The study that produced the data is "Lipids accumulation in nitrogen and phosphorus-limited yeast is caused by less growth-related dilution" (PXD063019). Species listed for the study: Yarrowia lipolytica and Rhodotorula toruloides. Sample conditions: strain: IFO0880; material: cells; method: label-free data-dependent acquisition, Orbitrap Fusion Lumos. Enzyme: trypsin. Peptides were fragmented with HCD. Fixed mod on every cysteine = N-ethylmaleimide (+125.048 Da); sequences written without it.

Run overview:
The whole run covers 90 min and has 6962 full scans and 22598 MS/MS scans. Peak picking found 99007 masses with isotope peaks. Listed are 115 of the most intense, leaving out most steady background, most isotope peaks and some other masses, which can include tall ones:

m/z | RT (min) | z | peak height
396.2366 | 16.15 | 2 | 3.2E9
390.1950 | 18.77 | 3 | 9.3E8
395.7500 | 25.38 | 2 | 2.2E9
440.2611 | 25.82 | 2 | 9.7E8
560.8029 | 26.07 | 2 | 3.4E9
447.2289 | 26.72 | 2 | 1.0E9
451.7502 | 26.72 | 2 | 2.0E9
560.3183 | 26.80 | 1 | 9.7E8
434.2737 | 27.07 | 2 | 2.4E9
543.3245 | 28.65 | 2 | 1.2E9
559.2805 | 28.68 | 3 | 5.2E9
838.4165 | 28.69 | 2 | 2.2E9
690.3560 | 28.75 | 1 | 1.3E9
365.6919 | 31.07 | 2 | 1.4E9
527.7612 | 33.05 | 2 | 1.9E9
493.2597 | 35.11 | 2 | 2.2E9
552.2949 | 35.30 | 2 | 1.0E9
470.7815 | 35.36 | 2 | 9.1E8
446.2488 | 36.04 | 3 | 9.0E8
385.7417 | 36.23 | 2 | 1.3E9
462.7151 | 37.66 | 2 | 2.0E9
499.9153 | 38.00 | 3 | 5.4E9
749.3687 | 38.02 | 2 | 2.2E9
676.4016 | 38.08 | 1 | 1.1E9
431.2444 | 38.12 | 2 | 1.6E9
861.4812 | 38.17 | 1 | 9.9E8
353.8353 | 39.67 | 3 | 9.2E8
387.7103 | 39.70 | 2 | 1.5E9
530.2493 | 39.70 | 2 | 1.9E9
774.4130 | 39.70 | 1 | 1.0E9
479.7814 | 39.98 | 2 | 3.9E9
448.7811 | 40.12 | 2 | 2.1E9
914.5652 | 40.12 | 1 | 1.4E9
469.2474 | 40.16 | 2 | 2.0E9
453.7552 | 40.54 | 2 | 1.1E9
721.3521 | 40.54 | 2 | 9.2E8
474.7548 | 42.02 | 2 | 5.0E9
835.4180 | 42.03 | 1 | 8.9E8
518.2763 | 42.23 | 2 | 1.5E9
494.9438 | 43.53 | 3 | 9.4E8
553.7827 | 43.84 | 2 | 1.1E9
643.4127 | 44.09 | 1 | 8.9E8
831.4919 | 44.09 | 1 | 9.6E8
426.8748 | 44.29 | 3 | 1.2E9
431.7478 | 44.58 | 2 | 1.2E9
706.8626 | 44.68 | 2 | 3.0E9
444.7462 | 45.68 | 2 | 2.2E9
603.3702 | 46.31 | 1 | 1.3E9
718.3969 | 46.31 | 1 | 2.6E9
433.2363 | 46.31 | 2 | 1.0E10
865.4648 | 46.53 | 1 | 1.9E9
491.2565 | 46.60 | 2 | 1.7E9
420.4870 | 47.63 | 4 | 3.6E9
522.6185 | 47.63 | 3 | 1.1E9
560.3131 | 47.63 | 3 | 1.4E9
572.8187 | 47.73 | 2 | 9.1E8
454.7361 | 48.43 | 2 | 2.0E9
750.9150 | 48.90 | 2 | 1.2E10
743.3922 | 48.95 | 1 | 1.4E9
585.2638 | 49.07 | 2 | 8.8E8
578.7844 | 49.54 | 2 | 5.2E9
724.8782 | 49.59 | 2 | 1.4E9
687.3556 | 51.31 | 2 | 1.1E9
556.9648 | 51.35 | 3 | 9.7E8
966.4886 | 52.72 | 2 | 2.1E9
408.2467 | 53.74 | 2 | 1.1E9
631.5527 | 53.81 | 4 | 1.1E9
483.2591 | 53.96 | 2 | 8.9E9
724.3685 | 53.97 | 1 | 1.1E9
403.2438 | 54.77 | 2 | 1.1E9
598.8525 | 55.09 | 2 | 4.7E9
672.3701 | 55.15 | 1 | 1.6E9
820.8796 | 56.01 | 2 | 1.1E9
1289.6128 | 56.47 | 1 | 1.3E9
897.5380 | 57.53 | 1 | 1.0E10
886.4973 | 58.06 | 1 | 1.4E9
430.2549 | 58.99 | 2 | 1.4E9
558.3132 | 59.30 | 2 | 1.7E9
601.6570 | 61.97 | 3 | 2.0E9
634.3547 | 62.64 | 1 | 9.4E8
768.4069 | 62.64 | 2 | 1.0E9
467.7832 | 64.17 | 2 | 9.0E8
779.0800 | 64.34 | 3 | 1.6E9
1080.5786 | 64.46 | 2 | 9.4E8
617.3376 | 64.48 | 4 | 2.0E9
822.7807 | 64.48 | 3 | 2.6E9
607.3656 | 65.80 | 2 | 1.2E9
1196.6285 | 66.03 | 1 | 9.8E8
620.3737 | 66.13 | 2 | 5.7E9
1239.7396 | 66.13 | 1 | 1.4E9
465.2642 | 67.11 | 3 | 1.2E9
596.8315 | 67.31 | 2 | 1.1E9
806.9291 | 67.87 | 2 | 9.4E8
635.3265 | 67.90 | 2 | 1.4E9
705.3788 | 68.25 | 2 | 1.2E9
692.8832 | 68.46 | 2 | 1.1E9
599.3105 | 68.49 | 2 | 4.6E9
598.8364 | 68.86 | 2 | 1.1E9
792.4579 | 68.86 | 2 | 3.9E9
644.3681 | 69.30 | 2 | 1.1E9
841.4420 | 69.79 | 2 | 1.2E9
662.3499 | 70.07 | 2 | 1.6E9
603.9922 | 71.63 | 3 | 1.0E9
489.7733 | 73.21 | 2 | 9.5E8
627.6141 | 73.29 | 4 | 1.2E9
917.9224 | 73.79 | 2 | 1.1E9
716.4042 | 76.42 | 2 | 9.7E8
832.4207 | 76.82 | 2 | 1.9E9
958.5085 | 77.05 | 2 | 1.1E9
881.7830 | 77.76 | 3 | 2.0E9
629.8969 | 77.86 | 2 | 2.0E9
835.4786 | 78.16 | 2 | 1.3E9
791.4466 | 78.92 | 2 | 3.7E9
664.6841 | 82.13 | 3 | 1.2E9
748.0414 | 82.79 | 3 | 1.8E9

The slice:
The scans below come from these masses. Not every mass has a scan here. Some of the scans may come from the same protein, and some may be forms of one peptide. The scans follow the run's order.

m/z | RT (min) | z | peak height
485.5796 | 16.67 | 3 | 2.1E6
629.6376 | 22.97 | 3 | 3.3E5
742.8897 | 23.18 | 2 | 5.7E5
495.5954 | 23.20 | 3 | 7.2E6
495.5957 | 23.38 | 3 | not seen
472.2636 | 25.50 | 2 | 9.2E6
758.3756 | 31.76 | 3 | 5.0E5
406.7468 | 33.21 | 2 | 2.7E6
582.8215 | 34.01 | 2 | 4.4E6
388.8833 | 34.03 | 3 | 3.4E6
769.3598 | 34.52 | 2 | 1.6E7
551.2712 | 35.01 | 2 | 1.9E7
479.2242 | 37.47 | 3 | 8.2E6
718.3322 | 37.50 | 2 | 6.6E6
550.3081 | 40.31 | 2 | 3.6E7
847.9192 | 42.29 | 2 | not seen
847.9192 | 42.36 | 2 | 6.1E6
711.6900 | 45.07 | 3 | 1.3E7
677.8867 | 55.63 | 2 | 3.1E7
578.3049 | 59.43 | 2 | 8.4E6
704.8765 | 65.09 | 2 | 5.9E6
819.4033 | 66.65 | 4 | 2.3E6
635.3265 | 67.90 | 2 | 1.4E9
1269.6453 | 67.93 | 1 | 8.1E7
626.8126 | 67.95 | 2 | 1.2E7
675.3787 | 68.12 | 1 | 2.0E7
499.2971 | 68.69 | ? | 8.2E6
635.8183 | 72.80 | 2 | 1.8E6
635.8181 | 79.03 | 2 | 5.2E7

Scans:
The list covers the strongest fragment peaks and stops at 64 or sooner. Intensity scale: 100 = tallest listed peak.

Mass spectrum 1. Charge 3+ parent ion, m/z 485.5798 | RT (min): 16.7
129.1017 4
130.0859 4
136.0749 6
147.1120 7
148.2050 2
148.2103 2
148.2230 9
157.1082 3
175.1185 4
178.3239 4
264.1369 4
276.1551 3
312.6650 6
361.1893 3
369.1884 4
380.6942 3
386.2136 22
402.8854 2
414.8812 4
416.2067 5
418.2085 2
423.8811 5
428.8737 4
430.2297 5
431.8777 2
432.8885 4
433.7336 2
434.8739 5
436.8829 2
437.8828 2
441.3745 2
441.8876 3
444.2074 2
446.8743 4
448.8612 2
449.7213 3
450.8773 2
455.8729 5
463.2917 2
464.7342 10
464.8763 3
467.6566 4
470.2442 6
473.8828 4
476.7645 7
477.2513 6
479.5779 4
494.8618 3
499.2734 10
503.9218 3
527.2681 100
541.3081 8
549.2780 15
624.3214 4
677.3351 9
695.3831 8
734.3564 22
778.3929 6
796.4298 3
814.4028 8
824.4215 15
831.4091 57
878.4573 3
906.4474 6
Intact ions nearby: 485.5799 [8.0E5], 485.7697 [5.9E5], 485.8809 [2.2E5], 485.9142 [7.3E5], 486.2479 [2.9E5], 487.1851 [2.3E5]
What each peak is: 136.0749 = immonium Y, 157.1082 = y1-H2O, 175.1185 = y1, 264.1369 = b6 2+, 312.6650 = b7 2+, 361.1893 = b8 2+, 369.1884 = y3-NH3, 380.6942 = b9-H2O 2+, 386.2136 = y3, 416.2067 = y7 2+, 464.7342 = y8 2+, 470.2442 = b5, 479.5779 = prec-H2O 3+, 499.2734 = a6, 527.2681 = b6, 549.2780 = y4, 624.3214 = b7, 677.3351 = y5, 734.3564 = y6, 778.3929 = b9, 831.4091 = y7, 878.4573 = a10, 906.4474 = b10
Proposed sequence: RQAGGGPPGQYPNR 0.99
Source protein: BY PROTMAP: gi|342321243|gb|EGU13177.1| Septin [Rhodotorula glutinis ATCC 204091] (FGENESH: predicted gene_9.469, A0A0K3CKP7)

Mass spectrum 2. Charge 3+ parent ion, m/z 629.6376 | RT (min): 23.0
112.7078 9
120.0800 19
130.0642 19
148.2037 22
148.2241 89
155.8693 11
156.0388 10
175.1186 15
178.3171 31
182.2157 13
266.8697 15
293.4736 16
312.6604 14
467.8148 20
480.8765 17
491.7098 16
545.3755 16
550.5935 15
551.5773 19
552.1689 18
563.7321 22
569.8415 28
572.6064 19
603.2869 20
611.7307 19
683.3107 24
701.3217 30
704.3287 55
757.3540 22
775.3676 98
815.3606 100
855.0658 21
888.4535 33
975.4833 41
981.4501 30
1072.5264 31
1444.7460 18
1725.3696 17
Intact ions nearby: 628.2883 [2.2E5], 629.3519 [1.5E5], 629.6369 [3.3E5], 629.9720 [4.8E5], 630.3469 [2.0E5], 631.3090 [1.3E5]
What each peak is: 175.1186 = y1, 491.7098 = b10-NH3 2+, 603.2869 = y5, 683.3107 = b7-H2O, 701.3217 = b7, 704.3287 = y6, 757.3540 = b15 2+, 775.3676 = y7, 815.3606 = b8, 888.4535 = y8, 975.4833 = y9, 981.4501 = b10-H2O, 1072.5264 = y10
Proposed sequence: RDPSSASNPSLATNDQAR 0.99
Source protein: Endoplasmic reticulum junction formation protein lunapark (FGENESH: predicted gene_2.153, A0A0K3C8D3)

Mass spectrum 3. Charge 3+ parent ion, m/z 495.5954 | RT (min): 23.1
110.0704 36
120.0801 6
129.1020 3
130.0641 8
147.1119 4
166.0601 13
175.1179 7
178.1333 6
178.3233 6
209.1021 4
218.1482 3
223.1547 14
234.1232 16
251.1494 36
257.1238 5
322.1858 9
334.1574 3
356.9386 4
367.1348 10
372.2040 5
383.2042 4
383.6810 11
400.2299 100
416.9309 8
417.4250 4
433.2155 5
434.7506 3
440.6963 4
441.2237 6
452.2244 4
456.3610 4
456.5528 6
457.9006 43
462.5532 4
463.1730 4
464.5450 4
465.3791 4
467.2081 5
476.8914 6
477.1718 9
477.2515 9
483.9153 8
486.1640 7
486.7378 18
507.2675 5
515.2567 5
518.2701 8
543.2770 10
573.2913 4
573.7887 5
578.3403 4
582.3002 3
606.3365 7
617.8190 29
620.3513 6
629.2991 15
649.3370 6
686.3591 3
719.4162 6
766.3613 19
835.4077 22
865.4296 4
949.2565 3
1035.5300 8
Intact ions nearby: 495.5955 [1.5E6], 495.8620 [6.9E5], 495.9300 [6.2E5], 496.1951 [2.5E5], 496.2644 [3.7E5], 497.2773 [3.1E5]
What each peak is: 110.0704 = immonium H, 175.1179 = y1, 209.1021 = internal HA, 223.1547 = a2, 251.1494 = b2, 257.1238 = internal AQG, 322.1858 = b3, 367.1348 = internal HND, 383.2042 = y4-NH3, 383.6810 = y7 2+, 400.2299 = y4, 433.2155 = y8 2+, 457.9006 = y13 3+, 477.2515 = b9-NH3 2+, 507.2675 = b5, 515.2567 = y5, 518.2701 = y10 2+, 543.2770 = b10 2+, 573.2913 = y11-H2O 2+, 573.7887 = y11-NH3 2+, 582.3002 = y11 2+, 617.8190 = y12 2+, 620.3513 = b6, 629.2991 = y6, 719.4162 = b7, 766.3613 = y7, 865.4296 = y8, 1035.5300 = y10
Proposed sequence: LHAQGLVHNDPGAR 0.99
Source protein: FGENESH: predicted gene_15.96 protein (FGENESH: predicted gene_15.96, A0A0K3CMR6)

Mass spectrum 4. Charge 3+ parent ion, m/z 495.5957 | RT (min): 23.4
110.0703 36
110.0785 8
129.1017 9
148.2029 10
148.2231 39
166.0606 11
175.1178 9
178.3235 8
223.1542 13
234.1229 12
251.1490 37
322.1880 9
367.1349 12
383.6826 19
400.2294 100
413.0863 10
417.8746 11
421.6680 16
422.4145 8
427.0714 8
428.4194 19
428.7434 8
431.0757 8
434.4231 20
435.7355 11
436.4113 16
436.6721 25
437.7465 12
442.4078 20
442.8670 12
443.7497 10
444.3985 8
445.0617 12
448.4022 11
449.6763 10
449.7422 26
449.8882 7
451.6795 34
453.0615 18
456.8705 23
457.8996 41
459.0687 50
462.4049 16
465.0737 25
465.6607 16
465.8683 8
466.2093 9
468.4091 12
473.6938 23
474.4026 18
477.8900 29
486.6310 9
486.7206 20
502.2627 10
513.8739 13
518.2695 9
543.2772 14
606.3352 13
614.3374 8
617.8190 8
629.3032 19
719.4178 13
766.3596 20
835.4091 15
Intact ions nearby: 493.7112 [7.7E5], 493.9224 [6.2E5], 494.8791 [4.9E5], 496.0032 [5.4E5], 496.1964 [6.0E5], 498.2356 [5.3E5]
The same precursor as scan 3 and at about the same time. Shared peaks include scan 3's y1, y4, y6, y7, y7 2+, y10 2+, y12 2+ and y13 3+.
What each peak is: 110.0703 = immonium H, 175.1178 = y1, 223.1542 = a2, 251.1490 = b2, 322.1880 = b3, 367.1349 = internal HND, 383.6826 = y7 2+, 400.2294 = y4, 428.7434 = b8 2+, 457.8996 = y13 3+, 518.2695 = y10 2+, 543.2772 = b10 2+, 617.8190 = y12 2+, 629.3032 = y6, 719.4178 = b7, 766.3596 = y7
Proposed sequence: LHAQGLVHNDPGAR 0.99
Source protein: FGENESH: predicted gene_15.96 protein (FGENESH: predicted gene_15.96, A0A0K3CMR6)

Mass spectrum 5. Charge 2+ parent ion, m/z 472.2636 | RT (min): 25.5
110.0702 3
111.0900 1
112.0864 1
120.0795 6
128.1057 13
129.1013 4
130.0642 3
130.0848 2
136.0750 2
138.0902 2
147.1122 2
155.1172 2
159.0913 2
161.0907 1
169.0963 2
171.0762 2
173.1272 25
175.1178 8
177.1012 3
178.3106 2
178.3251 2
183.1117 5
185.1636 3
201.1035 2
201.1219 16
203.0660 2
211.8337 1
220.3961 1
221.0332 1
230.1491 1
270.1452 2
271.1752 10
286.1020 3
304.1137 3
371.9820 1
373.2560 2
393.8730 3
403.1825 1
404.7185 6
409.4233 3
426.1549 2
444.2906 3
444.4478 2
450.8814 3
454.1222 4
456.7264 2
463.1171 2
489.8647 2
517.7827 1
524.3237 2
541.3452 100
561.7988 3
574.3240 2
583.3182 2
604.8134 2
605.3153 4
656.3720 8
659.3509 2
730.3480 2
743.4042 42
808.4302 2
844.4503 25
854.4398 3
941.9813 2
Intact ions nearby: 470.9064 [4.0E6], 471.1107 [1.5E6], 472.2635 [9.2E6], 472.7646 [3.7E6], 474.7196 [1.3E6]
What each peak is: 112.0864 = immonium R-NH3, 169.0963 = internal PA, 173.1272 = a2, 175.1178 = y1, 183.1117 = b2-H2O, 201.1219 = b2, 203.0660 = internal SD, 270.1452 = b3-H2O, 271.1752 = y5 2+, 286.1020 = internal TSD-H2O, 304.1137 = internal TSD, 373.2560 = y3, 403.1825 = b4, 444.2906 = y4, 524.3237 = y5-NH3, 541.3452 = y5, 656.3720 = y6, 743.4042 = y7, 844.4503 = y8
Proposed sequence: VTSDPAVVR 0.99
Source protein: BY PROTMAP: gi|647395139|emb|CDR36340.1| RHTO0S02e00650g1_1 [Rhodosporidium toruloides] (FGENESH: predicted gene_17.187, A0A0K3CR44)

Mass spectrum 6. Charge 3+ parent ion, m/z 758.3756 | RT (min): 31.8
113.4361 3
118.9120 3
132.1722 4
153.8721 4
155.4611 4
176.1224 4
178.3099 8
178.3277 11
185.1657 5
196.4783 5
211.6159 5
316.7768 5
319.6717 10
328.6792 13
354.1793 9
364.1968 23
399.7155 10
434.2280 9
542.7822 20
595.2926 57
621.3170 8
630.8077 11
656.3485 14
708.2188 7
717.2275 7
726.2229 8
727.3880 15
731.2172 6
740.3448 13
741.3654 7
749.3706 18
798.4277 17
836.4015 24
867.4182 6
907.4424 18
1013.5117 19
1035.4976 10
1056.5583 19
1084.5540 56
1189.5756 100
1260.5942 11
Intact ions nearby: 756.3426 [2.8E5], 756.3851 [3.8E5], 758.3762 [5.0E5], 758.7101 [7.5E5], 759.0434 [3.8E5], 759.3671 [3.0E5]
What each peak is: 319.6717 = b8-H2O 2+, 328.6792 = b8 2+, 354.1793 = internal QAPG, 364.1968 = b9 2+, 399.7155 = b10 2+, 434.2280 = b11-H2O 2+, 542.7822 = b13 2+, 595.2926 = y14 2+, 621.3170 = y6, 630.8077 = y15 2+, 656.3485 = b8, 727.3880 = b9, 749.3706 = y8, 798.4277 = b10, 836.4015 = y9, 907.4424 = y10, 1013.5117 = b12, 1035.4976 = y12, 1056.5583 = a13, 1084.5540 = b13, 1189.5756 = y14, 1260.5942 = y15
Proposed sequence: RGGAAATAAASQAPGGAASGAGGQFGR 0.90
Source protein: BY PROTMAP: gi|342319143|gb|EGU11093.1| Proteophosphoglycan 5 [Rhodotorula glutinis ATCC 204091] (FGENESH: predicted gene_10.332, A0A0K3CIZ0)

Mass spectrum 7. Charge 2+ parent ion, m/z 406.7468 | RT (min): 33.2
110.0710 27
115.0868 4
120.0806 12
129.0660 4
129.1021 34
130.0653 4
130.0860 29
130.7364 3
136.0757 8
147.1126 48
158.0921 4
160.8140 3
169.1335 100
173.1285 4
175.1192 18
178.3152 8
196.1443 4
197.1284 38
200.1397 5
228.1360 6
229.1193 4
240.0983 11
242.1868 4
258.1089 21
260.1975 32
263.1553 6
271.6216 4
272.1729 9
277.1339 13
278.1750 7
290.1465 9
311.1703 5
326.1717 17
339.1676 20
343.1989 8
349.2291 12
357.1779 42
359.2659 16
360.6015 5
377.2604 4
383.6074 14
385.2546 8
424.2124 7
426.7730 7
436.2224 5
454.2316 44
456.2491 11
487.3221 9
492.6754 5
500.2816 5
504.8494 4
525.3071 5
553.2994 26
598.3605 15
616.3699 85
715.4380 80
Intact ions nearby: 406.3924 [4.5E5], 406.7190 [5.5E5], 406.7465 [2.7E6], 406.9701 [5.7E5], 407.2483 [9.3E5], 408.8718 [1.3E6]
What each peak is: 129.1021 = y1-H2O, 130.0860 = y1-NH3, 147.1126 = y1, 169.1335 = a2, 197.1284 = b2, 200.1397 = internal QV-CO, 228.1360 = internal QV, 229.1193 = internal VE, 240.0983 = internal EQ-H2O, 242.1868 = y2-H2O, 258.1089 = internal EQ, 260.1975 = y2, 326.1717 = b3, 339.1676 = internal VEQ-H2O, 357.1779 = internal VEQ, 359.2659 = y3, 436.2224 = b4-H2O, 454.2316 = b4, 456.2491 = internal VEQV, 487.3221 = y4, 525.3071 = a5, 553.2994 = b5, 598.3605 = y5-H2O, 616.3699 = y5, 715.4380 = y6
Proposed sequence: PVEQVLK 0.99
Source protein: non-chaperonin molecular chaperone ATPase (FGENESH: predicted gene_1.540, A0A0K3C4V2)

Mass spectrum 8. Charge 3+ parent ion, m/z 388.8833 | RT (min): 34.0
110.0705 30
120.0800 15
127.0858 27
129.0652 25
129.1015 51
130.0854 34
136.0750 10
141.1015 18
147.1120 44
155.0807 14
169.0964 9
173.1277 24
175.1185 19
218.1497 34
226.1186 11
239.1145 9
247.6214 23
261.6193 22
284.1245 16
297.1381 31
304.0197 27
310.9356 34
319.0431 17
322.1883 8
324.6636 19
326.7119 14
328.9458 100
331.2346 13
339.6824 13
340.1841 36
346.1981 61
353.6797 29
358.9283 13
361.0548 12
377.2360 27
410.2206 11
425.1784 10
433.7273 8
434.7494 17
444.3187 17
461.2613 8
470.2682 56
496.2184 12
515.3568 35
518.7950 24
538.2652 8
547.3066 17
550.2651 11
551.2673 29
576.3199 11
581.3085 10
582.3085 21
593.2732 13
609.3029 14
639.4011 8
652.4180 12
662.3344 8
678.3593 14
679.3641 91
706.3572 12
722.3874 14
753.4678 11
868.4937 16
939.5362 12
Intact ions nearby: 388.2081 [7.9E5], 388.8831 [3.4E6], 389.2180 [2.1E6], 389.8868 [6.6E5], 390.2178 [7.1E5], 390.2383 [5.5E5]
What each peak is: 110.0705 = immonium H, 129.0652 = b2, 129.1015 = y1-H2O, 130.0854 = y1-NH3, 147.1120 = y1, 218.1497 = y2, 226.1186 = b3, 284.1245 = internal PAD, 322.1883 = internal HAL, 326.7119 = y6 2+, 331.2346 = y3, 346.1981 = y10 3+, 377.2360 = y7 2+, 425.1784 = internal ADTH, 434.7494 = y8 2+, 444.3187 = y4, 461.2613 = y9-H2O 2+, 470.2682 = y9 2+, 515.3568 = y5, 518.7950 = y10 2+, 547.3066 = y11 2+, 593.2732 = internal PADTHA, 652.4180 = y6, 753.4678 = y7, 868.4937 = y8, 939.5362 = y9
Proposed sequence: AGPADTHALLAK 0.99
Source protein: BY PROTMAP: gi|472585155|gb|EMS22721.1| PSP1 family protein [Rhodosporidium toruloides NP11] gi|647400079|emb|CDR45184.1| RHTO0S10e06326g1_1 [Rhodosporidium toruloides] (FGENESH: predicted gene_6.141, A0A0K3CEL0)

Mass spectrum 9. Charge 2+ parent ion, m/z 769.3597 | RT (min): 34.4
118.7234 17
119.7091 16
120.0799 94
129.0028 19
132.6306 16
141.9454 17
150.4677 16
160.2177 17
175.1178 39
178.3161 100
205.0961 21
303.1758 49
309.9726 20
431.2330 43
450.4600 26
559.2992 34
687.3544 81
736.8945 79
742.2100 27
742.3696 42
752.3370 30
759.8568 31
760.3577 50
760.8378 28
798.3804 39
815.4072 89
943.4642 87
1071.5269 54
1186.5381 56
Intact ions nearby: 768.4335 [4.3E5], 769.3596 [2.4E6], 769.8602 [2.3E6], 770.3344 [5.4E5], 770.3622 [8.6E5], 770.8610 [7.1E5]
What each peak is: 120.0799 = immonium F, 175.1178 = y1, 205.0961 = b2, 303.1758 = y2, 431.2330 = y3, 687.3544 = y5, 760.3577 = prec-H2O 2+, 760.8378 = prec-NH3 2+, 798.3804 = y6-NH3, 815.4072 = y6, 943.4642 = y7, 1071.5269 = y8, 1186.5381 = y9
Proposed sequence: FGFDQQQQQQQR 0.99
Source protein: BY PROTMAP: gi|472585155|gb|EMS22721.1| PSP1 family protein [Rhodosporidium toruloides NP11] gi|647400079|emb|CDR45184.1| RHTO0S10e06326g1_1 [Rhodosporidium toruloides] (FGENESH: predicted gene_6.141, A0A0K3CEL0)

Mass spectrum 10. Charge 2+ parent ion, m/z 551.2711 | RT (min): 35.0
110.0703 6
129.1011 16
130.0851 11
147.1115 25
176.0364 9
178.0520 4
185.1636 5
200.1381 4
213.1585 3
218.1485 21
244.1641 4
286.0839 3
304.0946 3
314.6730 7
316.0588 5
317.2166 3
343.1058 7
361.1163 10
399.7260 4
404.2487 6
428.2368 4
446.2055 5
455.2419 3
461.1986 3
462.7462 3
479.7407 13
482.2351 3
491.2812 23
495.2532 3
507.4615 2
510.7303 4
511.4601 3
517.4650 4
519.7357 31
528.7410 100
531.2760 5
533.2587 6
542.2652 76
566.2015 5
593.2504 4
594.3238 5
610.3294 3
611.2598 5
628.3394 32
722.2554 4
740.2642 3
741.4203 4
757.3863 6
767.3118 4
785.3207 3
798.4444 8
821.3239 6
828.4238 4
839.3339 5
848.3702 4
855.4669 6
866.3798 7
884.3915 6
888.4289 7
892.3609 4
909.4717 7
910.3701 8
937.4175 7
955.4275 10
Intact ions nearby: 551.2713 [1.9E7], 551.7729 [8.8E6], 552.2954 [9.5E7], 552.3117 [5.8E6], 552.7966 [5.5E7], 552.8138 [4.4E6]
What each peak is: 129.1011 = y1-H2O, 130.0851 = y1-NH3, 147.1115 = y1, 495.2532 = y4, 594.3238 = y5, 757.3863 = y6, 828.4238 = y7
Proposed sequence: TGNAYVNSFK at M+1 0.80
Source protein: FGENESH: predicted gene_11.29 protein (FGENESH: predicted gene_11.29, A0A0K3CLT9), if the peptide is right

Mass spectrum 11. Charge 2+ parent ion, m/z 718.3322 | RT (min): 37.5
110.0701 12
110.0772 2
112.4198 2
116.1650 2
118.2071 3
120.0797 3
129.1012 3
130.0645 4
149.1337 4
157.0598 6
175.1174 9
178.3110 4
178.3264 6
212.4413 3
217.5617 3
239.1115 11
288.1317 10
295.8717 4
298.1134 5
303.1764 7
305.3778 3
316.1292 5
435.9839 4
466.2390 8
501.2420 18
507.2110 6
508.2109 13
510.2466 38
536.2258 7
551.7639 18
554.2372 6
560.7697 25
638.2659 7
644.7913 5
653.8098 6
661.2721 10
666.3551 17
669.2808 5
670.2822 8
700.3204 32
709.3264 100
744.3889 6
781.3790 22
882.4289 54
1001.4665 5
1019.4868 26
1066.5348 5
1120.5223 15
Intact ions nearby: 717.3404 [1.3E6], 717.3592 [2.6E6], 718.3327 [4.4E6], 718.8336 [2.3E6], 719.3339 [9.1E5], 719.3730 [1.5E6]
What each peak is: 110.0701 = immonium H, 175.1174 = y1, 239.1115 = internal TH, 288.1317 = a2, 303.1764 = y3, 316.1292 = b2, 466.2390 = y4, 501.2420 = y9-H2O 2+, 510.2466 = y9 2+, 536.2258 = b4-H2O, 551.7639 = y10-H2O 2+, 554.2372 = b4, 560.7697 = y10 2+, 653.8098 = y11 2+, 666.3551 = y6, 709.3264 = prec-H2O 2+, 781.3790 = y7, 882.4289 = y8, 1001.4665 = y9-H2O, 1019.4868 = y9
Proposed sequence: EWTHTDSIYGAR 0.99
Source protein: Peptide hydrolase (RHTO0S_15e04368g, A0A061BJ78)

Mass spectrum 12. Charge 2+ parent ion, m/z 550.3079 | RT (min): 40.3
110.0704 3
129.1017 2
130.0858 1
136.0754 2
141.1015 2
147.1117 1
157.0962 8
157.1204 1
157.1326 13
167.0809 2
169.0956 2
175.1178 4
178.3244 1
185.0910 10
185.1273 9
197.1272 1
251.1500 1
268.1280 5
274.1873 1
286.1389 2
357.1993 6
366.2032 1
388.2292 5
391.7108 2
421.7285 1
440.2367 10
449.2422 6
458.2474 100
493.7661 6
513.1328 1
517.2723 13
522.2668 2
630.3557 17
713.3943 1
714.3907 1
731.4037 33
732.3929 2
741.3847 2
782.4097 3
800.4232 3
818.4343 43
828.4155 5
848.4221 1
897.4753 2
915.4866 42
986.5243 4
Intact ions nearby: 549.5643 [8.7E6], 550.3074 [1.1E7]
What each peak is: 141.1015 = internal AP-CO, 157.0962 = internal PS-CO, 157.1326 = a2, 167.0809 = internal PS-H2O, 169.0956 = internal AP, 175.1178 = y1, 185.0910 = internal PS, 185.1273 = b2, 268.1280 = internal PST-H2O, 274.1873 = y2, 286.1389 = internal PST, 357.1993 = y6-H2O 2+, 366.2032 = y6 2+, 388.2292 = y3, 449.2422 = y8-H2O 2+, 458.2474 = y8 2+, 493.7661 = y9 2+, 517.2723 = y4, 630.3557 = y5, 713.3943 = y6-H2O, 731.4037 = y6, 800.4232 = y7-H2O, 818.4343 = y7, 897.4753 = y8-H2O, 915.4866 = y8, 986.5243 = y9
Proposed sequence: IAPSTLENVR 0.99
Source protein: serine C-palmitoyltransferase (FGENESH: predicted gene_12.208, A0A0K3CNB9)

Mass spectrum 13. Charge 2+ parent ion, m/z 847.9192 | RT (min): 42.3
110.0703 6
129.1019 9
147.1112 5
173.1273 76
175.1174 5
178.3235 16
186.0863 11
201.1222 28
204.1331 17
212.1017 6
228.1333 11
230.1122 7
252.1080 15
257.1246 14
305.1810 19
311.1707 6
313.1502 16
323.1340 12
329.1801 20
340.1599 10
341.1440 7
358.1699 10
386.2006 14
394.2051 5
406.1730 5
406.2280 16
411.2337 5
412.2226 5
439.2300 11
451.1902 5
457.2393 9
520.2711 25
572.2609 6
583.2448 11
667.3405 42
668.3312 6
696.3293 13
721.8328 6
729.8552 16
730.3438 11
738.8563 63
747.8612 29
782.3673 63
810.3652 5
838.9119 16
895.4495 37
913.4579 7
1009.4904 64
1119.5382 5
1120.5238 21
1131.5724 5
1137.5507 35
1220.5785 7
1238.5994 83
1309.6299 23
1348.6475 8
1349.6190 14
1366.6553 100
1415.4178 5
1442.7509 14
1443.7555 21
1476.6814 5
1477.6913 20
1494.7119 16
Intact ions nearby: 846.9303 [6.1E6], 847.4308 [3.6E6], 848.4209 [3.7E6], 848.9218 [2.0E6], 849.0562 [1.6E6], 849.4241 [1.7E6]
What each peak is: 129.1019 = y1-H2O, 147.1112 = y1, 173.1273 = a2, 186.0863 = internal QG, 201.1222 = b2, 204.1331 = y2, 212.1017 = internal TQ-H2O, 228.1333 = internal VQ, 230.1122 = internal TQ, 257.1246 = internal QGA, 305.1810 = y3, 311.1707 = b3-H2O, 329.1801 = b3, 358.1699 = internal QGAT, 386.2006 = b4, 406.2280 = y4, 439.2300 = b5-H2O, 457.2393 = b5, 520.2711 = y5, 667.3405 = y6, 668.3312 = b7-H2O, 738.8563 = y14-H2O 2+, 747.8612 = y14 2+, 782.3673 = y7, 838.9119 = prec-H2O 2+, 895.4495 = y8, 1009.4904 = y9, 1119.5382 = y10-H2O, 1120.5238 = y10-NH3, 1137.5507 = y10, 1220.5785 = y11-H2O, 1238.5994 = y11, 1309.6299 = y12, 1348.6475 = y13-H2O, 1349.6190 = y13-NH3, 1366.6553 = y13, 1477.6913 = y14-NH3, 1494.7119 = y14
Proposed sequence: TVQGATQNIDFNTTGK 0.99
Source protein: Cytoplasmic protein (AAT19DRAFT_16726, A0A2T0A457)

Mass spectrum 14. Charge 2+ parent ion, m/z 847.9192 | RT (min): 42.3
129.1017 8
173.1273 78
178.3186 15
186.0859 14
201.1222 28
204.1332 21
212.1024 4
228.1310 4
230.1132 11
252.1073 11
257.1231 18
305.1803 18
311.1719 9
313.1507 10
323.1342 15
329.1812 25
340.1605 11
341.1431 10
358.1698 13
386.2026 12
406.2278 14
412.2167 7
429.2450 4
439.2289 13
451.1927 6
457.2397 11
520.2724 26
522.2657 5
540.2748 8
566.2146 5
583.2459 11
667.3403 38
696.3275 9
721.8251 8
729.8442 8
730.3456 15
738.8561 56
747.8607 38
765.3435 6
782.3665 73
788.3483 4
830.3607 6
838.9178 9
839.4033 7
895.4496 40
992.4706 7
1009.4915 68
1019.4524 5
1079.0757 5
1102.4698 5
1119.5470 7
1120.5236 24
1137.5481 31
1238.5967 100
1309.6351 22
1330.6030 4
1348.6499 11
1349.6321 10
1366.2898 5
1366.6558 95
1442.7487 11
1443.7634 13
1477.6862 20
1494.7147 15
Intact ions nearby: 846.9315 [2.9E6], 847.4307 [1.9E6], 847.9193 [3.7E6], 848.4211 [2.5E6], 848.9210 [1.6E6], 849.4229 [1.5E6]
Same precursor as scan 13 and at about the same time. Shared peaks include that scan's y8, y9, y10, y11, y12, y13, y14 and y14 2+.
What each peak is: 129.1017 = y1-H2O, 173.1273 = a2, 186.0859 = internal QG, 201.1222 = b2, 204.1332 = y2, 212.1024 = internal TQ-H2O, 230.1132 = internal TQ, 257.1231 = internal QGA, 305.1803 = y3, 311.1719 = b3-H2O, 329.1812 = b3, 358.1698 = internal QGAT, 386.2026 = b4, 406.2278 = y4, 429.2450 = a5, 439.2289 = b5-H2O, 457.2397 = b5, 520.2724 = y5, 540.2748 = b6-H2O, 667.3403 = y6, 738.8561 = y14-H2O 2+, 747.8607 = y14 2+, 765.3435 = y7-NH3, 782.3665 = y7, 838.9178 = prec-H2O 2+, 839.4033 = prec-NH3 2+, 895.4496 = y8, 992.4706 = y9-NH3, 1009.4915 = y9, 1119.5470 = y10-H2O, 1120.5236 = y10-NH3, 1137.5481 = y10, 1238.5967 = y11, 1309.6351 = y12, 1348.6499 = y13-H2O, 1349.6321 = y13-NH3, 1366.6558 = y13, 1477.6862 = y14-NH3, 1494.7147 = y14
Proposed sequence: TVQGATQNIDFNTTGK 0.99
Source protein: Cytoplasmic protein (AAT19DRAFT_16726, A0A2T0A457)

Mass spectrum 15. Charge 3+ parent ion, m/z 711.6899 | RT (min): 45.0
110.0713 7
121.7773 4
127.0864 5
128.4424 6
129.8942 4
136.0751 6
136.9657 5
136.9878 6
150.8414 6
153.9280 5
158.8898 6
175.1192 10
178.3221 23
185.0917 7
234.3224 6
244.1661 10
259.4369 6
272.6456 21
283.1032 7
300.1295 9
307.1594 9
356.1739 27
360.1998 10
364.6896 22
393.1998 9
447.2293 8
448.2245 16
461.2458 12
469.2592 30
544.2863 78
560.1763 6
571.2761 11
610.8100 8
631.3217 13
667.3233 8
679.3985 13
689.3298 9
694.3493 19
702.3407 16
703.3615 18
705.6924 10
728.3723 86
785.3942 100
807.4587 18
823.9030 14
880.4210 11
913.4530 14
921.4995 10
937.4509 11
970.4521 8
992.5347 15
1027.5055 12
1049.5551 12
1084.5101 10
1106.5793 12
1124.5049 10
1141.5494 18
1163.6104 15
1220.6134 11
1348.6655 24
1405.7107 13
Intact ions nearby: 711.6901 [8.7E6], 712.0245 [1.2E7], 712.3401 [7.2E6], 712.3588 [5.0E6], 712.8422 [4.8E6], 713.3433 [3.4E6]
What each peak is: 110.0713 = immonium H, 175.1192 = y1, 185.0917 = internal PS, 272.6456 = y6 2+, 300.1295 = internal GGGQ, 307.1594 = y7-H2O 2+, 356.1739 = b3, 360.1998 = y4, 364.6896 = y8 2+, 393.1998 = y9 2+, 447.2293 = y5, 448.2245 = y10-H2O 2+, 461.2458 = b9 2+, 469.2592 = b4, 544.2863 = y6, 571.2761 = y14 2+, 610.8100 = b14 2+, 631.3217 = y7, 679.3985 = b6, 694.3493 = b16-H2O 2+, 703.3615 = b16 2+, 705.6924 = prec-H2O 3+, 728.3723 = y8, 785.3942 = y9, 807.4587 = b7, 823.9030 = y20-H2O 2+, 913.4530 = y10, 921.4995 = b9, 970.4521 = y11, 992.5347 = b10, 1027.5055 = y12, 1049.5551 = b11, 1084.5101 = y13, 1106.5793 = b12, 1124.5049 = y14-NH3, 1141.5494 = y14, 1163.6104 = b13, 1220.6134 = b14, 1348.6655 = b15, 1405.7107 = b16
Proposed sequence: FAHLPLQGGAGGGGQGPSPSGAGR 0.99
Source protein: FGENESH: predicted gene_11.29 protein (FGENESH: predicted gene_11.29, A0A0K3CLT9)

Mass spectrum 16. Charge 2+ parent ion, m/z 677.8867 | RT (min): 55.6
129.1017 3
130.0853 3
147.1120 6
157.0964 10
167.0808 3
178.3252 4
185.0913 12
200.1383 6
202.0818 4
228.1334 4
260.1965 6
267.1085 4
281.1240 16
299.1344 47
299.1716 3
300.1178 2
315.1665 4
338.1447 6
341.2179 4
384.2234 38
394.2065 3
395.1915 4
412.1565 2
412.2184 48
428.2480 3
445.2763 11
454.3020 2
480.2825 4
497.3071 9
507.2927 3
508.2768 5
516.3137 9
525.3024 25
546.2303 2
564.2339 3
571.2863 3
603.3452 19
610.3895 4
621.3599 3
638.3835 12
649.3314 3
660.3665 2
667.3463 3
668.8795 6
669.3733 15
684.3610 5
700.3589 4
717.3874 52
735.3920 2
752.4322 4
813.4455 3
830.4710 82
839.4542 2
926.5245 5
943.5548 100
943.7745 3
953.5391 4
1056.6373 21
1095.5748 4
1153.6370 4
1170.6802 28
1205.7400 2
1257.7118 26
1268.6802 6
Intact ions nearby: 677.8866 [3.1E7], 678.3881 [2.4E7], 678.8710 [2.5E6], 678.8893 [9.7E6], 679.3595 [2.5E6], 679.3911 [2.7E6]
What each peak is: 129.1017 = y1-H2O, 130.0853 = y1-NH3, 147.1120 = y1, 157.0964 = a2, 167.0808 = b2-H2O, 185.0913 = b2, 200.1383 = internal NI-CO, 202.0818 = internal SN, 228.1334 = internal NI, 260.1965 = y2, 281.1240 = b3-H2O, 299.1344 = b3, 299.1716 = internal GQI, 315.1665 = internal SNI, 341.2179 = internal NIL, 384.2234 = a4, 394.2065 = b4-H2O, 395.1915 = b4-NH3, 412.2184 = b4, 428.2480 = y4-NH3, 445.2763 = y4, 454.3020 = internal NILL, 497.3071 = a5, 507.2927 = b5-H2O, 508.2768 = b5-NH3, 516.3137 = y5, 525.3024 = b5, 603.3452 = y6, 610.3895 = a6, 621.3599 = b6-NH3, 638.3835 = b6, 668.8795 = prec-H2O 2+, 669.3733 = prec-NH3 2+, 700.3589 = y7-NH3, 717.3874 = y7, 752.4322 = b7, 813.4455 = y8-NH3, 830.4710 = y8, 839.4542 = b8, 926.5245 = y9-NH3, 943.5548 = y9, 1056.6373 = y10, 1095.5748 = b11, 1170.6802 = y11, 1257.7118 = y12
Proposed sequence: PSNILLNSAGQIK 0.99
Source protein: BY PROTMAP: gi|472585702|gb|EMS23253.1| mitogen-activated protein kinase kinase 1 [Rhodosporidium toruloides NP11] gi|647400611|emb|CDR46244.1| RHTO0S12e01992g1_1 [Rhodosporidium toruloides] (FGENESH: predicted gene_14.184, A0A0K3CP79)

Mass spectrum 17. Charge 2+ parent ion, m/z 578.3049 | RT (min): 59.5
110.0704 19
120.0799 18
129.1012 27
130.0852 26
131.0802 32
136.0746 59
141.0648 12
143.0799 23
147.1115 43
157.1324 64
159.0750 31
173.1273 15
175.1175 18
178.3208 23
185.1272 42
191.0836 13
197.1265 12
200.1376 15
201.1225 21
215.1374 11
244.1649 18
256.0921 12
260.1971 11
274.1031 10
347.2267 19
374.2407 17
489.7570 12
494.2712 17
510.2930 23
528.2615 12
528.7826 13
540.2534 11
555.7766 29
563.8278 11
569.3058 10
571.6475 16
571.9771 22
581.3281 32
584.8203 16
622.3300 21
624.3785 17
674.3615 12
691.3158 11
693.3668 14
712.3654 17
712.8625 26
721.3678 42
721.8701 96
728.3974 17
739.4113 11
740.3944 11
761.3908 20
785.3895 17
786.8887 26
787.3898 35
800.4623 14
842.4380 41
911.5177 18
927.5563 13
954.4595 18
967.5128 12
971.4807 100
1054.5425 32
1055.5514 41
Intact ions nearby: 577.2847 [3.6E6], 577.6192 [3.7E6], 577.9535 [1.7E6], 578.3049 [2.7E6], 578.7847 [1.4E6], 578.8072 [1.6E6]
What each peak is: 120.0799 = immonium F, 129.1012 = y1-H2O, 130.0852 = y1-NH3, 136.0746 = immonium Y, 147.1115 = y1, 157.1324 = a2, 185.1272 = b2, 260.1971 = y2, 347.2267 = y3, 510.2930 = y4, 569.3058 = prec-H2O 2+, 581.3281 = y5, 728.3974 = y6, 842.4380 = y7, 954.4595 = y8-NH3, 971.4807 = y8
Proposed sequence: ALENFAYSLK 0.99
Source protein: non-chaperonin molecular chaperone ATPase (FGENESH: predicted gene_1.540, A0A0K3C4V2)

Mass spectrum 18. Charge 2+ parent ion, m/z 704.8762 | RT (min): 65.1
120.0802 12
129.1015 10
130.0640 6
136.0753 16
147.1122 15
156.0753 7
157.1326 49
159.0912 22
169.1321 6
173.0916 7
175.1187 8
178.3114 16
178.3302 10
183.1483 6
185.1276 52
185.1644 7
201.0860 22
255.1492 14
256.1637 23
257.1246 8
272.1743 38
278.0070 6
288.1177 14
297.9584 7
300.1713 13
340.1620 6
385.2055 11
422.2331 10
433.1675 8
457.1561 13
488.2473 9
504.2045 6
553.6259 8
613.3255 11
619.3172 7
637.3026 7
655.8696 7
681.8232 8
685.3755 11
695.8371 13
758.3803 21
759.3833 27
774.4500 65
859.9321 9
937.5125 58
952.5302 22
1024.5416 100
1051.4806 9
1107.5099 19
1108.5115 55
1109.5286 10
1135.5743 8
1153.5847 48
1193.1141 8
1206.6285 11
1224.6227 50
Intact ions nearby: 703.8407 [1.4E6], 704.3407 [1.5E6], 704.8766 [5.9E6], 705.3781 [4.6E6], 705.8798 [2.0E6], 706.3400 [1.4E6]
What each peak is: 120.0802 = immonium F, 129.1015 = y1-H2O, 136.0753 = immonium Y, 147.1122 = y1, 157.1326 = a2, 173.0916 = internal AE-CO, 185.1276 = b2, 201.0860 = internal AE, 256.1637 = b3, 288.1177 = internal AES, 385.2055 = b4, 422.2331 = y4, 774.4500 = y8, 937.5125 = y9, 1024.5416 = y10, 1135.5743 = y11-H2O, 1153.5847 = y11, 1224.6227 = y12
Proposed sequence: ALAESYAPLAAGFK 0.99
Source protein: BY PROTMAP: gi|647395139|emb|CDR36340.1| RHTO0S02e00650g1_1 [Rhodosporidium toruloides] (FGENESH: predicted gene_17.187, A0A0K3CR44)

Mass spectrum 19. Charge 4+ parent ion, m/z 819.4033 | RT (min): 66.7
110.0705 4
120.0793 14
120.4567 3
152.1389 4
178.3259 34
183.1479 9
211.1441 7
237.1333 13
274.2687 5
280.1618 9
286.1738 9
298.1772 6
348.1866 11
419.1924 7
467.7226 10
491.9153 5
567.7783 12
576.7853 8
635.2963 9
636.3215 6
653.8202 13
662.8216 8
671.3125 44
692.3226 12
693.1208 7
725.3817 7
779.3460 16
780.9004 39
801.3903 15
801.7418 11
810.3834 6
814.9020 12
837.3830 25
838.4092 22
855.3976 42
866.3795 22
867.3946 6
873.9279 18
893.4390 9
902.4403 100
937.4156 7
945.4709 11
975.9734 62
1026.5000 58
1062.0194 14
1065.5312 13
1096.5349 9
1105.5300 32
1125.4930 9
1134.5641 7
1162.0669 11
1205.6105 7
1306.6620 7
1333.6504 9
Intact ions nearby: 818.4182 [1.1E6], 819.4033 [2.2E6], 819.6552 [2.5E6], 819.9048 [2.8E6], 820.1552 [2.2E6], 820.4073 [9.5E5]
What each peak is: 110.0705 = immonium H, 120.0793 = immonium F, 183.1479 = internal PL-CO, 211.1441 = internal PL, 237.1333 = b2, 280.1618 = internal SPL-H2O, 298.1772 = internal SPL, 348.1866 = y4, 419.1924 = b8-H2O 2+, 467.7226 = b9-H2O 2+, 567.7783 = b11-H2O 2+, 576.7853 = b11 2+, 635.2963 = y7, 653.8202 = b13-H2O 2+, 662.8216 = b13 2+, 671.3125 = b6, 692.3226 = y8, 779.3460 = y9, 780.9004 = y17 2+, 814.9020 = prec-H2O 4+, 837.3830 = b8-H2O, 838.4092 = y18 2+, 855.3976 = b8, 866.3795 = y10, 873.9279 = y19 2+, 893.4390 = y20-H2O 2+, 902.4403 = y20 2+, 937.4156 = y11, 975.9734 = y21 2+, 1026.5000 = y22 2+, 1062.0194 = y23 2+, 1065.5312 = b10, 1096.5349 = y24-H2O 2+, 1105.5300 = y24 2+, 1134.5641 = b11-H2O, 1162.0669 = y25 2+, 1333.6504 = y15
Proposed sequence: VHSEFAPSPLSATFGADARPLSVASSGSAEGGSK 0.99
Source protein: Endoplasmic reticulum junction formation protein lunapark (FGENESH: predicted gene_2.153, A0A0K3C8D3)

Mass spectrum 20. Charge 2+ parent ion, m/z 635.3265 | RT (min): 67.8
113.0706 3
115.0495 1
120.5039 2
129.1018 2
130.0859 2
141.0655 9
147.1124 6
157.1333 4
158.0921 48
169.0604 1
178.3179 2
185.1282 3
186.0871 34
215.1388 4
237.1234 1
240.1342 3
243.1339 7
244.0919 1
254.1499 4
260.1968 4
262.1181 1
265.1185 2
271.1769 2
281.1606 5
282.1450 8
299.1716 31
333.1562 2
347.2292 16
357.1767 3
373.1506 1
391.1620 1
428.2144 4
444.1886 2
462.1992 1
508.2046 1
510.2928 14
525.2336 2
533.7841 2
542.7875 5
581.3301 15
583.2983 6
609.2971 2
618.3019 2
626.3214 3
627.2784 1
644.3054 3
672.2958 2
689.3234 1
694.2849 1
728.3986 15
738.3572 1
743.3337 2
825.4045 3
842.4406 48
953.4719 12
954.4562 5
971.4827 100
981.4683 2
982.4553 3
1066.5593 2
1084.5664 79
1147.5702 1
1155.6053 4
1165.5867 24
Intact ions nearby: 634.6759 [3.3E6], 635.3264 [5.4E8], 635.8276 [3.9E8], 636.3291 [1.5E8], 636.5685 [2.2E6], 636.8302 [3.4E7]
Compared with scan 17, the neutral mass is about 114.04 Da heavier. Shared peaks include scan 17's y1, y2, y3, y4, y5, y6, y7 and y8. Moved by the same mass: scan 17's b2 to 299.1716 (b3 here).
What each peak is: 129.1018 = y1-H2O, 130.0859 = y1-NH3, 147.1124 = y1, 157.1333 = internal AL-CO, 158.0921 = a2, 169.0604 = b2-NH3, 185.1282 = internal AL, 186.0871 = b2, 215.1388 = internal LE-CO, 243.1339 = internal LE, 244.0919 = internal EN, 260.1968 = y2, 262.1181 = internal NF, 271.1769 = a3, 281.1606 = b3-H2O, 282.1450 = b3-NH3, 299.1716 = b3, 333.1562 = internal NFA, 347.2292 = y3, 357.1767 = internal LEN, 373.1506 = internal ENF-H2O, 391.1620 = internal ENF, 428.2144 = b4, 462.1992 = internal ENFA, 510.2928 = y4, 525.2336 = b5-NH3, 533.7841 = y9-H2O 2+, 542.7875 = y9 2+, 581.3301 = y5, 626.3214 = prec-H2O 2+, 672.2958 = b6-NH3, 689.3234 = b6, 728.3986 = y6, 743.3337 = b7-NH3, 842.4406 = y7, 953.4719 = y8-H2O, 954.4562 = y8-NH3, 971.4827 = y8, 1066.5593 = y9-H2O, 1084.5664 = y9, 1155.6053 = y10
Proposed sequence: NALENFAYSLK 0.99
Source protein: non-chaperonin molecular chaperone ATPase (FGENESH: predicted gene_1.540, A0A0K3C4V2)

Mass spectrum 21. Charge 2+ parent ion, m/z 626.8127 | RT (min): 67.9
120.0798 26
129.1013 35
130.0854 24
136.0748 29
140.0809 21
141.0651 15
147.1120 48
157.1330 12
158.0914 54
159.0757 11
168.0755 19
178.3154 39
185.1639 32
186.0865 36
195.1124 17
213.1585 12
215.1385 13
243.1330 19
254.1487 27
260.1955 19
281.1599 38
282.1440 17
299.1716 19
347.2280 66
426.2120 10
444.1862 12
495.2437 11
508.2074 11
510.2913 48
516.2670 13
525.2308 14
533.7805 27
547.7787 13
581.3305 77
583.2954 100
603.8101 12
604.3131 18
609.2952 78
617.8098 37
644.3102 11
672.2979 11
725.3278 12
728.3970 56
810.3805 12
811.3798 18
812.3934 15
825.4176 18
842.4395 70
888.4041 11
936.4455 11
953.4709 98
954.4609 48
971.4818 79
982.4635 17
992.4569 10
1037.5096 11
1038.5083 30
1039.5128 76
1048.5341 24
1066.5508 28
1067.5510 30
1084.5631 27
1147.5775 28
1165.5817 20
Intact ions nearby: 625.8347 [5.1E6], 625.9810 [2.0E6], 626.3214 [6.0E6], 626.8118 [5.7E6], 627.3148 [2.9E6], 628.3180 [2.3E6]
What each peak is: 120.0798 = immonium F, 129.1013 = y1-H2O, 130.0854 = y1-NH3, 136.0748 = immonium Y, 147.1120 = y1, 158.0914 = a2, 168.0755 = b2-H2O, 186.0865 = b2, 215.1385 = internal LE-CO, 243.1330 = internal LE, 260.1955 = y2, 281.1599 = b3-H2O, 282.1440 = b3-NH3, 299.1716 = b3, 347.2280 = y3, 508.2074 = b5-NH3, 510.2913 = y4, 525.2308 = b5, 581.3305 = y5, 617.8098 = prec-H2O 2+, 672.2979 = b6, 725.3278 = b7-H2O, 728.3970 = y6, 825.4176 = y7, 888.4041 = b8-H2O, 936.4455 = y8-H2O, 954.4609 = y8, 1067.5510 = y9
Proposed sequence: NALEN(-nh3)FAYSLK 0.45; N(-nh3)ALENFAYSLK 0.10
The doubt is over which residue is modified.
Source protein: non-chaperonin molecular chaperone ATPase (FGENESH: predicted gene_1.540, A0A0K3C4V2), if the peptide is right

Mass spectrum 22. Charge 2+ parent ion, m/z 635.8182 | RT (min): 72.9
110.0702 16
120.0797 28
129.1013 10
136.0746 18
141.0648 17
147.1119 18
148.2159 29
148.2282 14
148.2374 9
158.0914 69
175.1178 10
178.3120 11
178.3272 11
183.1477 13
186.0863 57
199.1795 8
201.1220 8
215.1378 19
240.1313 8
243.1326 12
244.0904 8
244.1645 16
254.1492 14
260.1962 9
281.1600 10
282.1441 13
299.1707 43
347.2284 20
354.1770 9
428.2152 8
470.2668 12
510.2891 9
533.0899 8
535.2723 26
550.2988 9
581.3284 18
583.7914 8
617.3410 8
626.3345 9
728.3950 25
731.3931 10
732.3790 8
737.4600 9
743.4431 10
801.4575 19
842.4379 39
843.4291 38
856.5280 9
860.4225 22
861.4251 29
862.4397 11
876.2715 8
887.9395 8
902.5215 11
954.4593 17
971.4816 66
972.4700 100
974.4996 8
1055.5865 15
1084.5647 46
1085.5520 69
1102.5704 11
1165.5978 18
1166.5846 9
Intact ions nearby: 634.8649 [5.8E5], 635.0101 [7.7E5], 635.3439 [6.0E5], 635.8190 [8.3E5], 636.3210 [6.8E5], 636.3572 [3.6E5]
Against scan 20, this peptide measures about 0.98 Da heavier. Recurring here: scan 20's b3, b4, y1, y2, y3, y4, y5 and y6. Shifted by that mass: scan 20's y7 to 843.4291, y8 to 972.4700, y9 to 1085.5520.
What each peak is: 120.0797 = immonium F, 129.1013 = y1-H2O, 136.0746 = immonium Y, 147.1119 = y1, 158.0914 = a2, 186.0863 = b2, 201.1220 = internal SL, 215.1378 = internal LE-CO, 243.1326 = internal LE, 260.1962 = y2, 281.1600 = b3-H2O, 282.1441 = b3-NH3, 299.1707 = b3, 347.2284 = y3, 428.2152 = b4, 510.2891 = y4, 581.3284 = y5, 728.3950 = y6, 843.4291 = y7, 954.4593 = y8-H2O, 972.4700 = y8, 1085.5520 = y9
Proposed sequence: NALEN(deam)FAYSLK 0.98
Source protein: non-chaperonin molecular chaperone ATPase (FGENESH: predicted gene_1.540, A0A0K3C4V2)

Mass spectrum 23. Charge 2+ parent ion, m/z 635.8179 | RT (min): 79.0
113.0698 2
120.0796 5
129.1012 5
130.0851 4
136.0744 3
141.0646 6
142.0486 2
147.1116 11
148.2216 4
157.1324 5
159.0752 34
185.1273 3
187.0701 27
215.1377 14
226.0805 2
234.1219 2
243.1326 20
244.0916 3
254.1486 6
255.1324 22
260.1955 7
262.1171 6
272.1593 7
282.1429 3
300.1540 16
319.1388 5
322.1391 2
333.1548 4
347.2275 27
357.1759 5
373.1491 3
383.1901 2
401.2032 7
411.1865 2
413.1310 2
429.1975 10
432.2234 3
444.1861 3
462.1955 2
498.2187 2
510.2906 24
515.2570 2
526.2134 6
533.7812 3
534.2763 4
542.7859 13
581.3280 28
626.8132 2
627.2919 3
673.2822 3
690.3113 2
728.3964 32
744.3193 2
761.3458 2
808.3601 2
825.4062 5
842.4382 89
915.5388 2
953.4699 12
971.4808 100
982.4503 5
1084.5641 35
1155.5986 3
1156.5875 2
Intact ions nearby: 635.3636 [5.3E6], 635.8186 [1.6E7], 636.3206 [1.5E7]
Same precursor as scan 22, but 6 min later. A modification may sit on another residue here, which would move the fragments between the two sites. Recurring here: that scan's y1, y2, y3, y4, y5 and y6.
What each peak is: 120.0796 = immonium F, 129.1012 = y1-H2O, 130.0851 = y1-NH3, 136.0744 = immonium Y, 147.1116 = y1, 157.1324 = internal AL-CO, 159.0752 = a2, 185.1273 = internal AL, 187.0701 = b2, 215.1377 = internal LE-CO, 226.0805 = internal EN-H2O, 234.1219 = internal NF-CO, 243.1326 = internal LE, 244.0916 = internal EN, 260.1955 = y2, 262.1171 = internal NF, 272.1593 = a3, 282.1429 = b3-H2O, 300.1540 = b3, 322.1391 = internal AYS, 333.1548 = internal NFA, 347.2275 = y3, 357.1759 = internal LEN, 401.2032 = a4, 411.1865 = b4-H2O, 429.1975 = b4, 462.1955 = internal ENFA, 510.2906 = y4, 526.2134 = b5-NH3, 533.7812 = y9-H2O 2+, 534.2763 = y9-NH3 2+, 542.7859 = y9 2+, 581.3280 = y5, 626.8132 = prec-H2O 2+, 673.2822 = b6-NH3, 690.3113 = b6, 728.3964 = y6, 744.3193 = b7-NH3, 761.3458 = b7, 825.4062 = y7-NH3, 842.4382 = y7, 953.4699 = y8-H2O, 971.4808 = y8, 1084.5641 = y9, 1155.5986 = y10
Proposed sequence: N(deam)ALENFAYSLK 0.95
Source protein: non-chaperonin molecular chaperone ATPase (FGENESH: predicted gene_1.540, A0A0K3C4V2)

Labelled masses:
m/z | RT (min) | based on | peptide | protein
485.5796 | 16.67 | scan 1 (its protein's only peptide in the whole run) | RQAGGGPPGQYPNR | BY PROTMAP: gi|342321243|gb|EGU13177.1| Septin [Rhodotorula glutinis ATCC 204091] (A0A0K3CKP7) (rests on one peptide)
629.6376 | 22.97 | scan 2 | RDPSSASNPSLATNDQAR | Endoplasmic reticulum junction formation protein lunapark (A0A0K3C8D3)
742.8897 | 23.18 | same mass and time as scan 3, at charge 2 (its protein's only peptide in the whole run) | LHAQGLVHNDPGAR | FGENESH: predicted gene_15.96 protein (A0A0K3CMR6) (rests on one peptide)
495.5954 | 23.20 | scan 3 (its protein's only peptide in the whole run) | LHAQGLVHNDPGAR | FGENESH: predicted gene_15.96 protein (A0A0K3CMR6) (rests on one peptide)
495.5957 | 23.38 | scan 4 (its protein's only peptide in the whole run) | LHAQGLVHNDPGAR | FGENESH: predicted gene_15.96 protein (A0A0K3CMR6) (rests on one peptide)
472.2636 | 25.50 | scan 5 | VTSDPAVVR | BY PROTMAP: gi|647395139|emb|CDR36340.1| RHTO0S02e00650g1_1 [Rhodosporidium toruloides] (A0A0K3CR44)
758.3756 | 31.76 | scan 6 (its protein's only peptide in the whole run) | RGGAAATAAASQAPGGAASGAGGQFGR | BY PROTMAP: gi|342319143|gb|EGU11093.1| Proteophosphoglycan 5 [Rhodotorula glutinis ATCC 204091] (A0A0K3CIZ0) (rests on one peptide)
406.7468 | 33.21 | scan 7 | PVEQVLK | non-chaperonin molecular chaperone ATPase (A0A0K3C4V2)
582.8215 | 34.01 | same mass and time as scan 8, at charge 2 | AGPADTHALLAK | BY PROTMAP: gi|472585155|gb|EMS22721.1| PSP1 family protein [Rhodosporidium toruloides NP11] gi|647400079|emb|CDR45184.1| RHTO0S10e06326g1_1 [Rhodosporidium toruloides] (A0A0K3CEL0)
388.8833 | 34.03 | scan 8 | AGPADTHALLAK | BY PROTMAP: gi|472585155|gb|EMS22721.1| PSP1 family protein [Rhodosporidium toruloides NP11] gi|647400079|emb|CDR45184.1| RHTO0S10e06326g1_1 [Rhodosporidium toruloides] (A0A0K3CEL0)
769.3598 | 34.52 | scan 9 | FGFDQQQQQQQR | BY PROTMAP: gi|472585155|gb|EMS22721.1| PSP1 family protein [Rhodosporidium toruloides NP11] gi|647400079|emb|CDR45184.1| RHTO0S10e06326g1_1 [Rhodosporidium toruloides] (A0A0K3CEL0)
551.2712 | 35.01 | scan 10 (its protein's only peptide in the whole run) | TGNAYVNSFK at M+1 (uncertain) | FGENESH: predicted gene_11.29 protein (A0A0K3CLT9), if the peptide is right (rests on one peptide)
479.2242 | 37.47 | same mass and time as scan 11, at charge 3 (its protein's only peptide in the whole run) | EWTHTDSIYGAR | Peptide hydrolase (A0A061BJ78) (rests on one peptide)
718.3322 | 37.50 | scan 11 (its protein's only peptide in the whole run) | EWTHTDSIYGAR | Peptide hydrolase (A0A061BJ78) (rests on one peptide)
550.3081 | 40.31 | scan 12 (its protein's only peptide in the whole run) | IAPSTLENVR | serine C-palmitoyltransferase (A0A0K3CNB9) (rests on one peptide)
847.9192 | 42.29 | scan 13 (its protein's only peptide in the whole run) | TVQGATQNIDFNTTGK | Cytoplasmic protein (A0A2T0A457) (rests on one peptide)
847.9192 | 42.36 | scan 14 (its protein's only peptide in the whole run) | TVQGATQNIDFNTTGK | Cytoplasmic protein (A0A2T0A457) (rests on one peptide)
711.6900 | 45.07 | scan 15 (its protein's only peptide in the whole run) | FAHLPLQGGAGGGGQGPSPSGAGR | FGENESH: predicted gene_11.29 protein (A0A0K3CLT9) (rests on one peptide)
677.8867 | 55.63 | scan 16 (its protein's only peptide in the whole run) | PSNILLNSAGQIK | BY PROTMAP: gi|472585702|gb|EMS23253.1| mitogen-activated protein kinase kinase 1 [Rhodosporidium toruloides NP11] gi|647400611|emb|CDR46244.1| RHTO0S12e01992g1_1 [Rhodosporidium toruloides] (A0A0K3CP79) (rests on one peptide)
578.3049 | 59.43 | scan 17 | ALENFAYSLK | non-chaperonin molecular chaperone ATPase (A0A0K3C4V2)
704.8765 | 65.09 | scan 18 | ALAESYAPLAAGFK | BY PROTMAP: gi|647395139|emb|CDR36340.1| RHTO0S02e00650g1_1 [Rhodosporidium toruloides] (A0A0K3CR44)
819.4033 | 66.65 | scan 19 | VHSEFAPSPLSATFGADARPLSVASSGSAEGGSK | Endoplasmic reticulum junction formation protein lunapark (A0A0K3C8D3)
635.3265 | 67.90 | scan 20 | NALENFAYSLK | non-chaperonin molecular chaperone ATPase (A0A0K3C4V2)
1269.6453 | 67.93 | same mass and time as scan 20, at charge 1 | NALENFAYSLK | non-chaperonin molecular chaperone ATPase (A0A0K3C4V2)
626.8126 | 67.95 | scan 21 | NALEN(-nh3)FAYSLK (only a guess) | non-chaperonin molecular chaperone ATPase (A0A0K3C4V2), if the peptide is right
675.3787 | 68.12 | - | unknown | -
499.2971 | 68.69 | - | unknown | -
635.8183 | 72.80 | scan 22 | NALEN(deam)FAYSLK | non-chaperonin molecular chaperone ATPase (A0A0K3C4V2)
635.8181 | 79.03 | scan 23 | N(deam)ALENFAYSLK | non-chaperonin molecular chaperone ATPase (A0A0K3C4V2)

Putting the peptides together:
- Scans 2 and 19: 2 peptides of Endoplasmic reticulum junction formation protein lunapark (FGENESH: predicted gene_2.153, A0A0K3C8D3). These scans cover residues 302-319 and 323-356 of its 418 residues.
- Scans 5 and 18: 2 peptides of BY PROTMAP: gi|647395139|emb|CDR36340.1| RHTO0S02e00650g1_1 [Rhodosporidium toruloides] (FGENESH: predicted gene_17.187, A0A0K3CR44). These scans cover residues 310-318 and 407-420 of its 701 residues.
- Scans 7, 17, 20, 22 and 23: 3 peptides of non-chaperonin molecular chaperone ATPase (FGENESH: predicted gene_1.540, A0A0K3C4V2). These scans cover residues 344-350 and 566-576 of its 658 residues. Scan 21 may belong here too.
- Scans 8 and 9: 2 peptides of BY PROTMAP: gi|472585155|gb|EMS22721.1| PSP1 family protein [Rhodosporidium toruloides NP11] gi|647400079|emb|CDR45184.1| RHTO0S10e06326g1_1 [Rhodosporidium toruloides] (FGENESH: predicted gene_6.141, A0A0K3CEL0). These scans cover residues 726-737 and 991-1002 of its 1080 residues.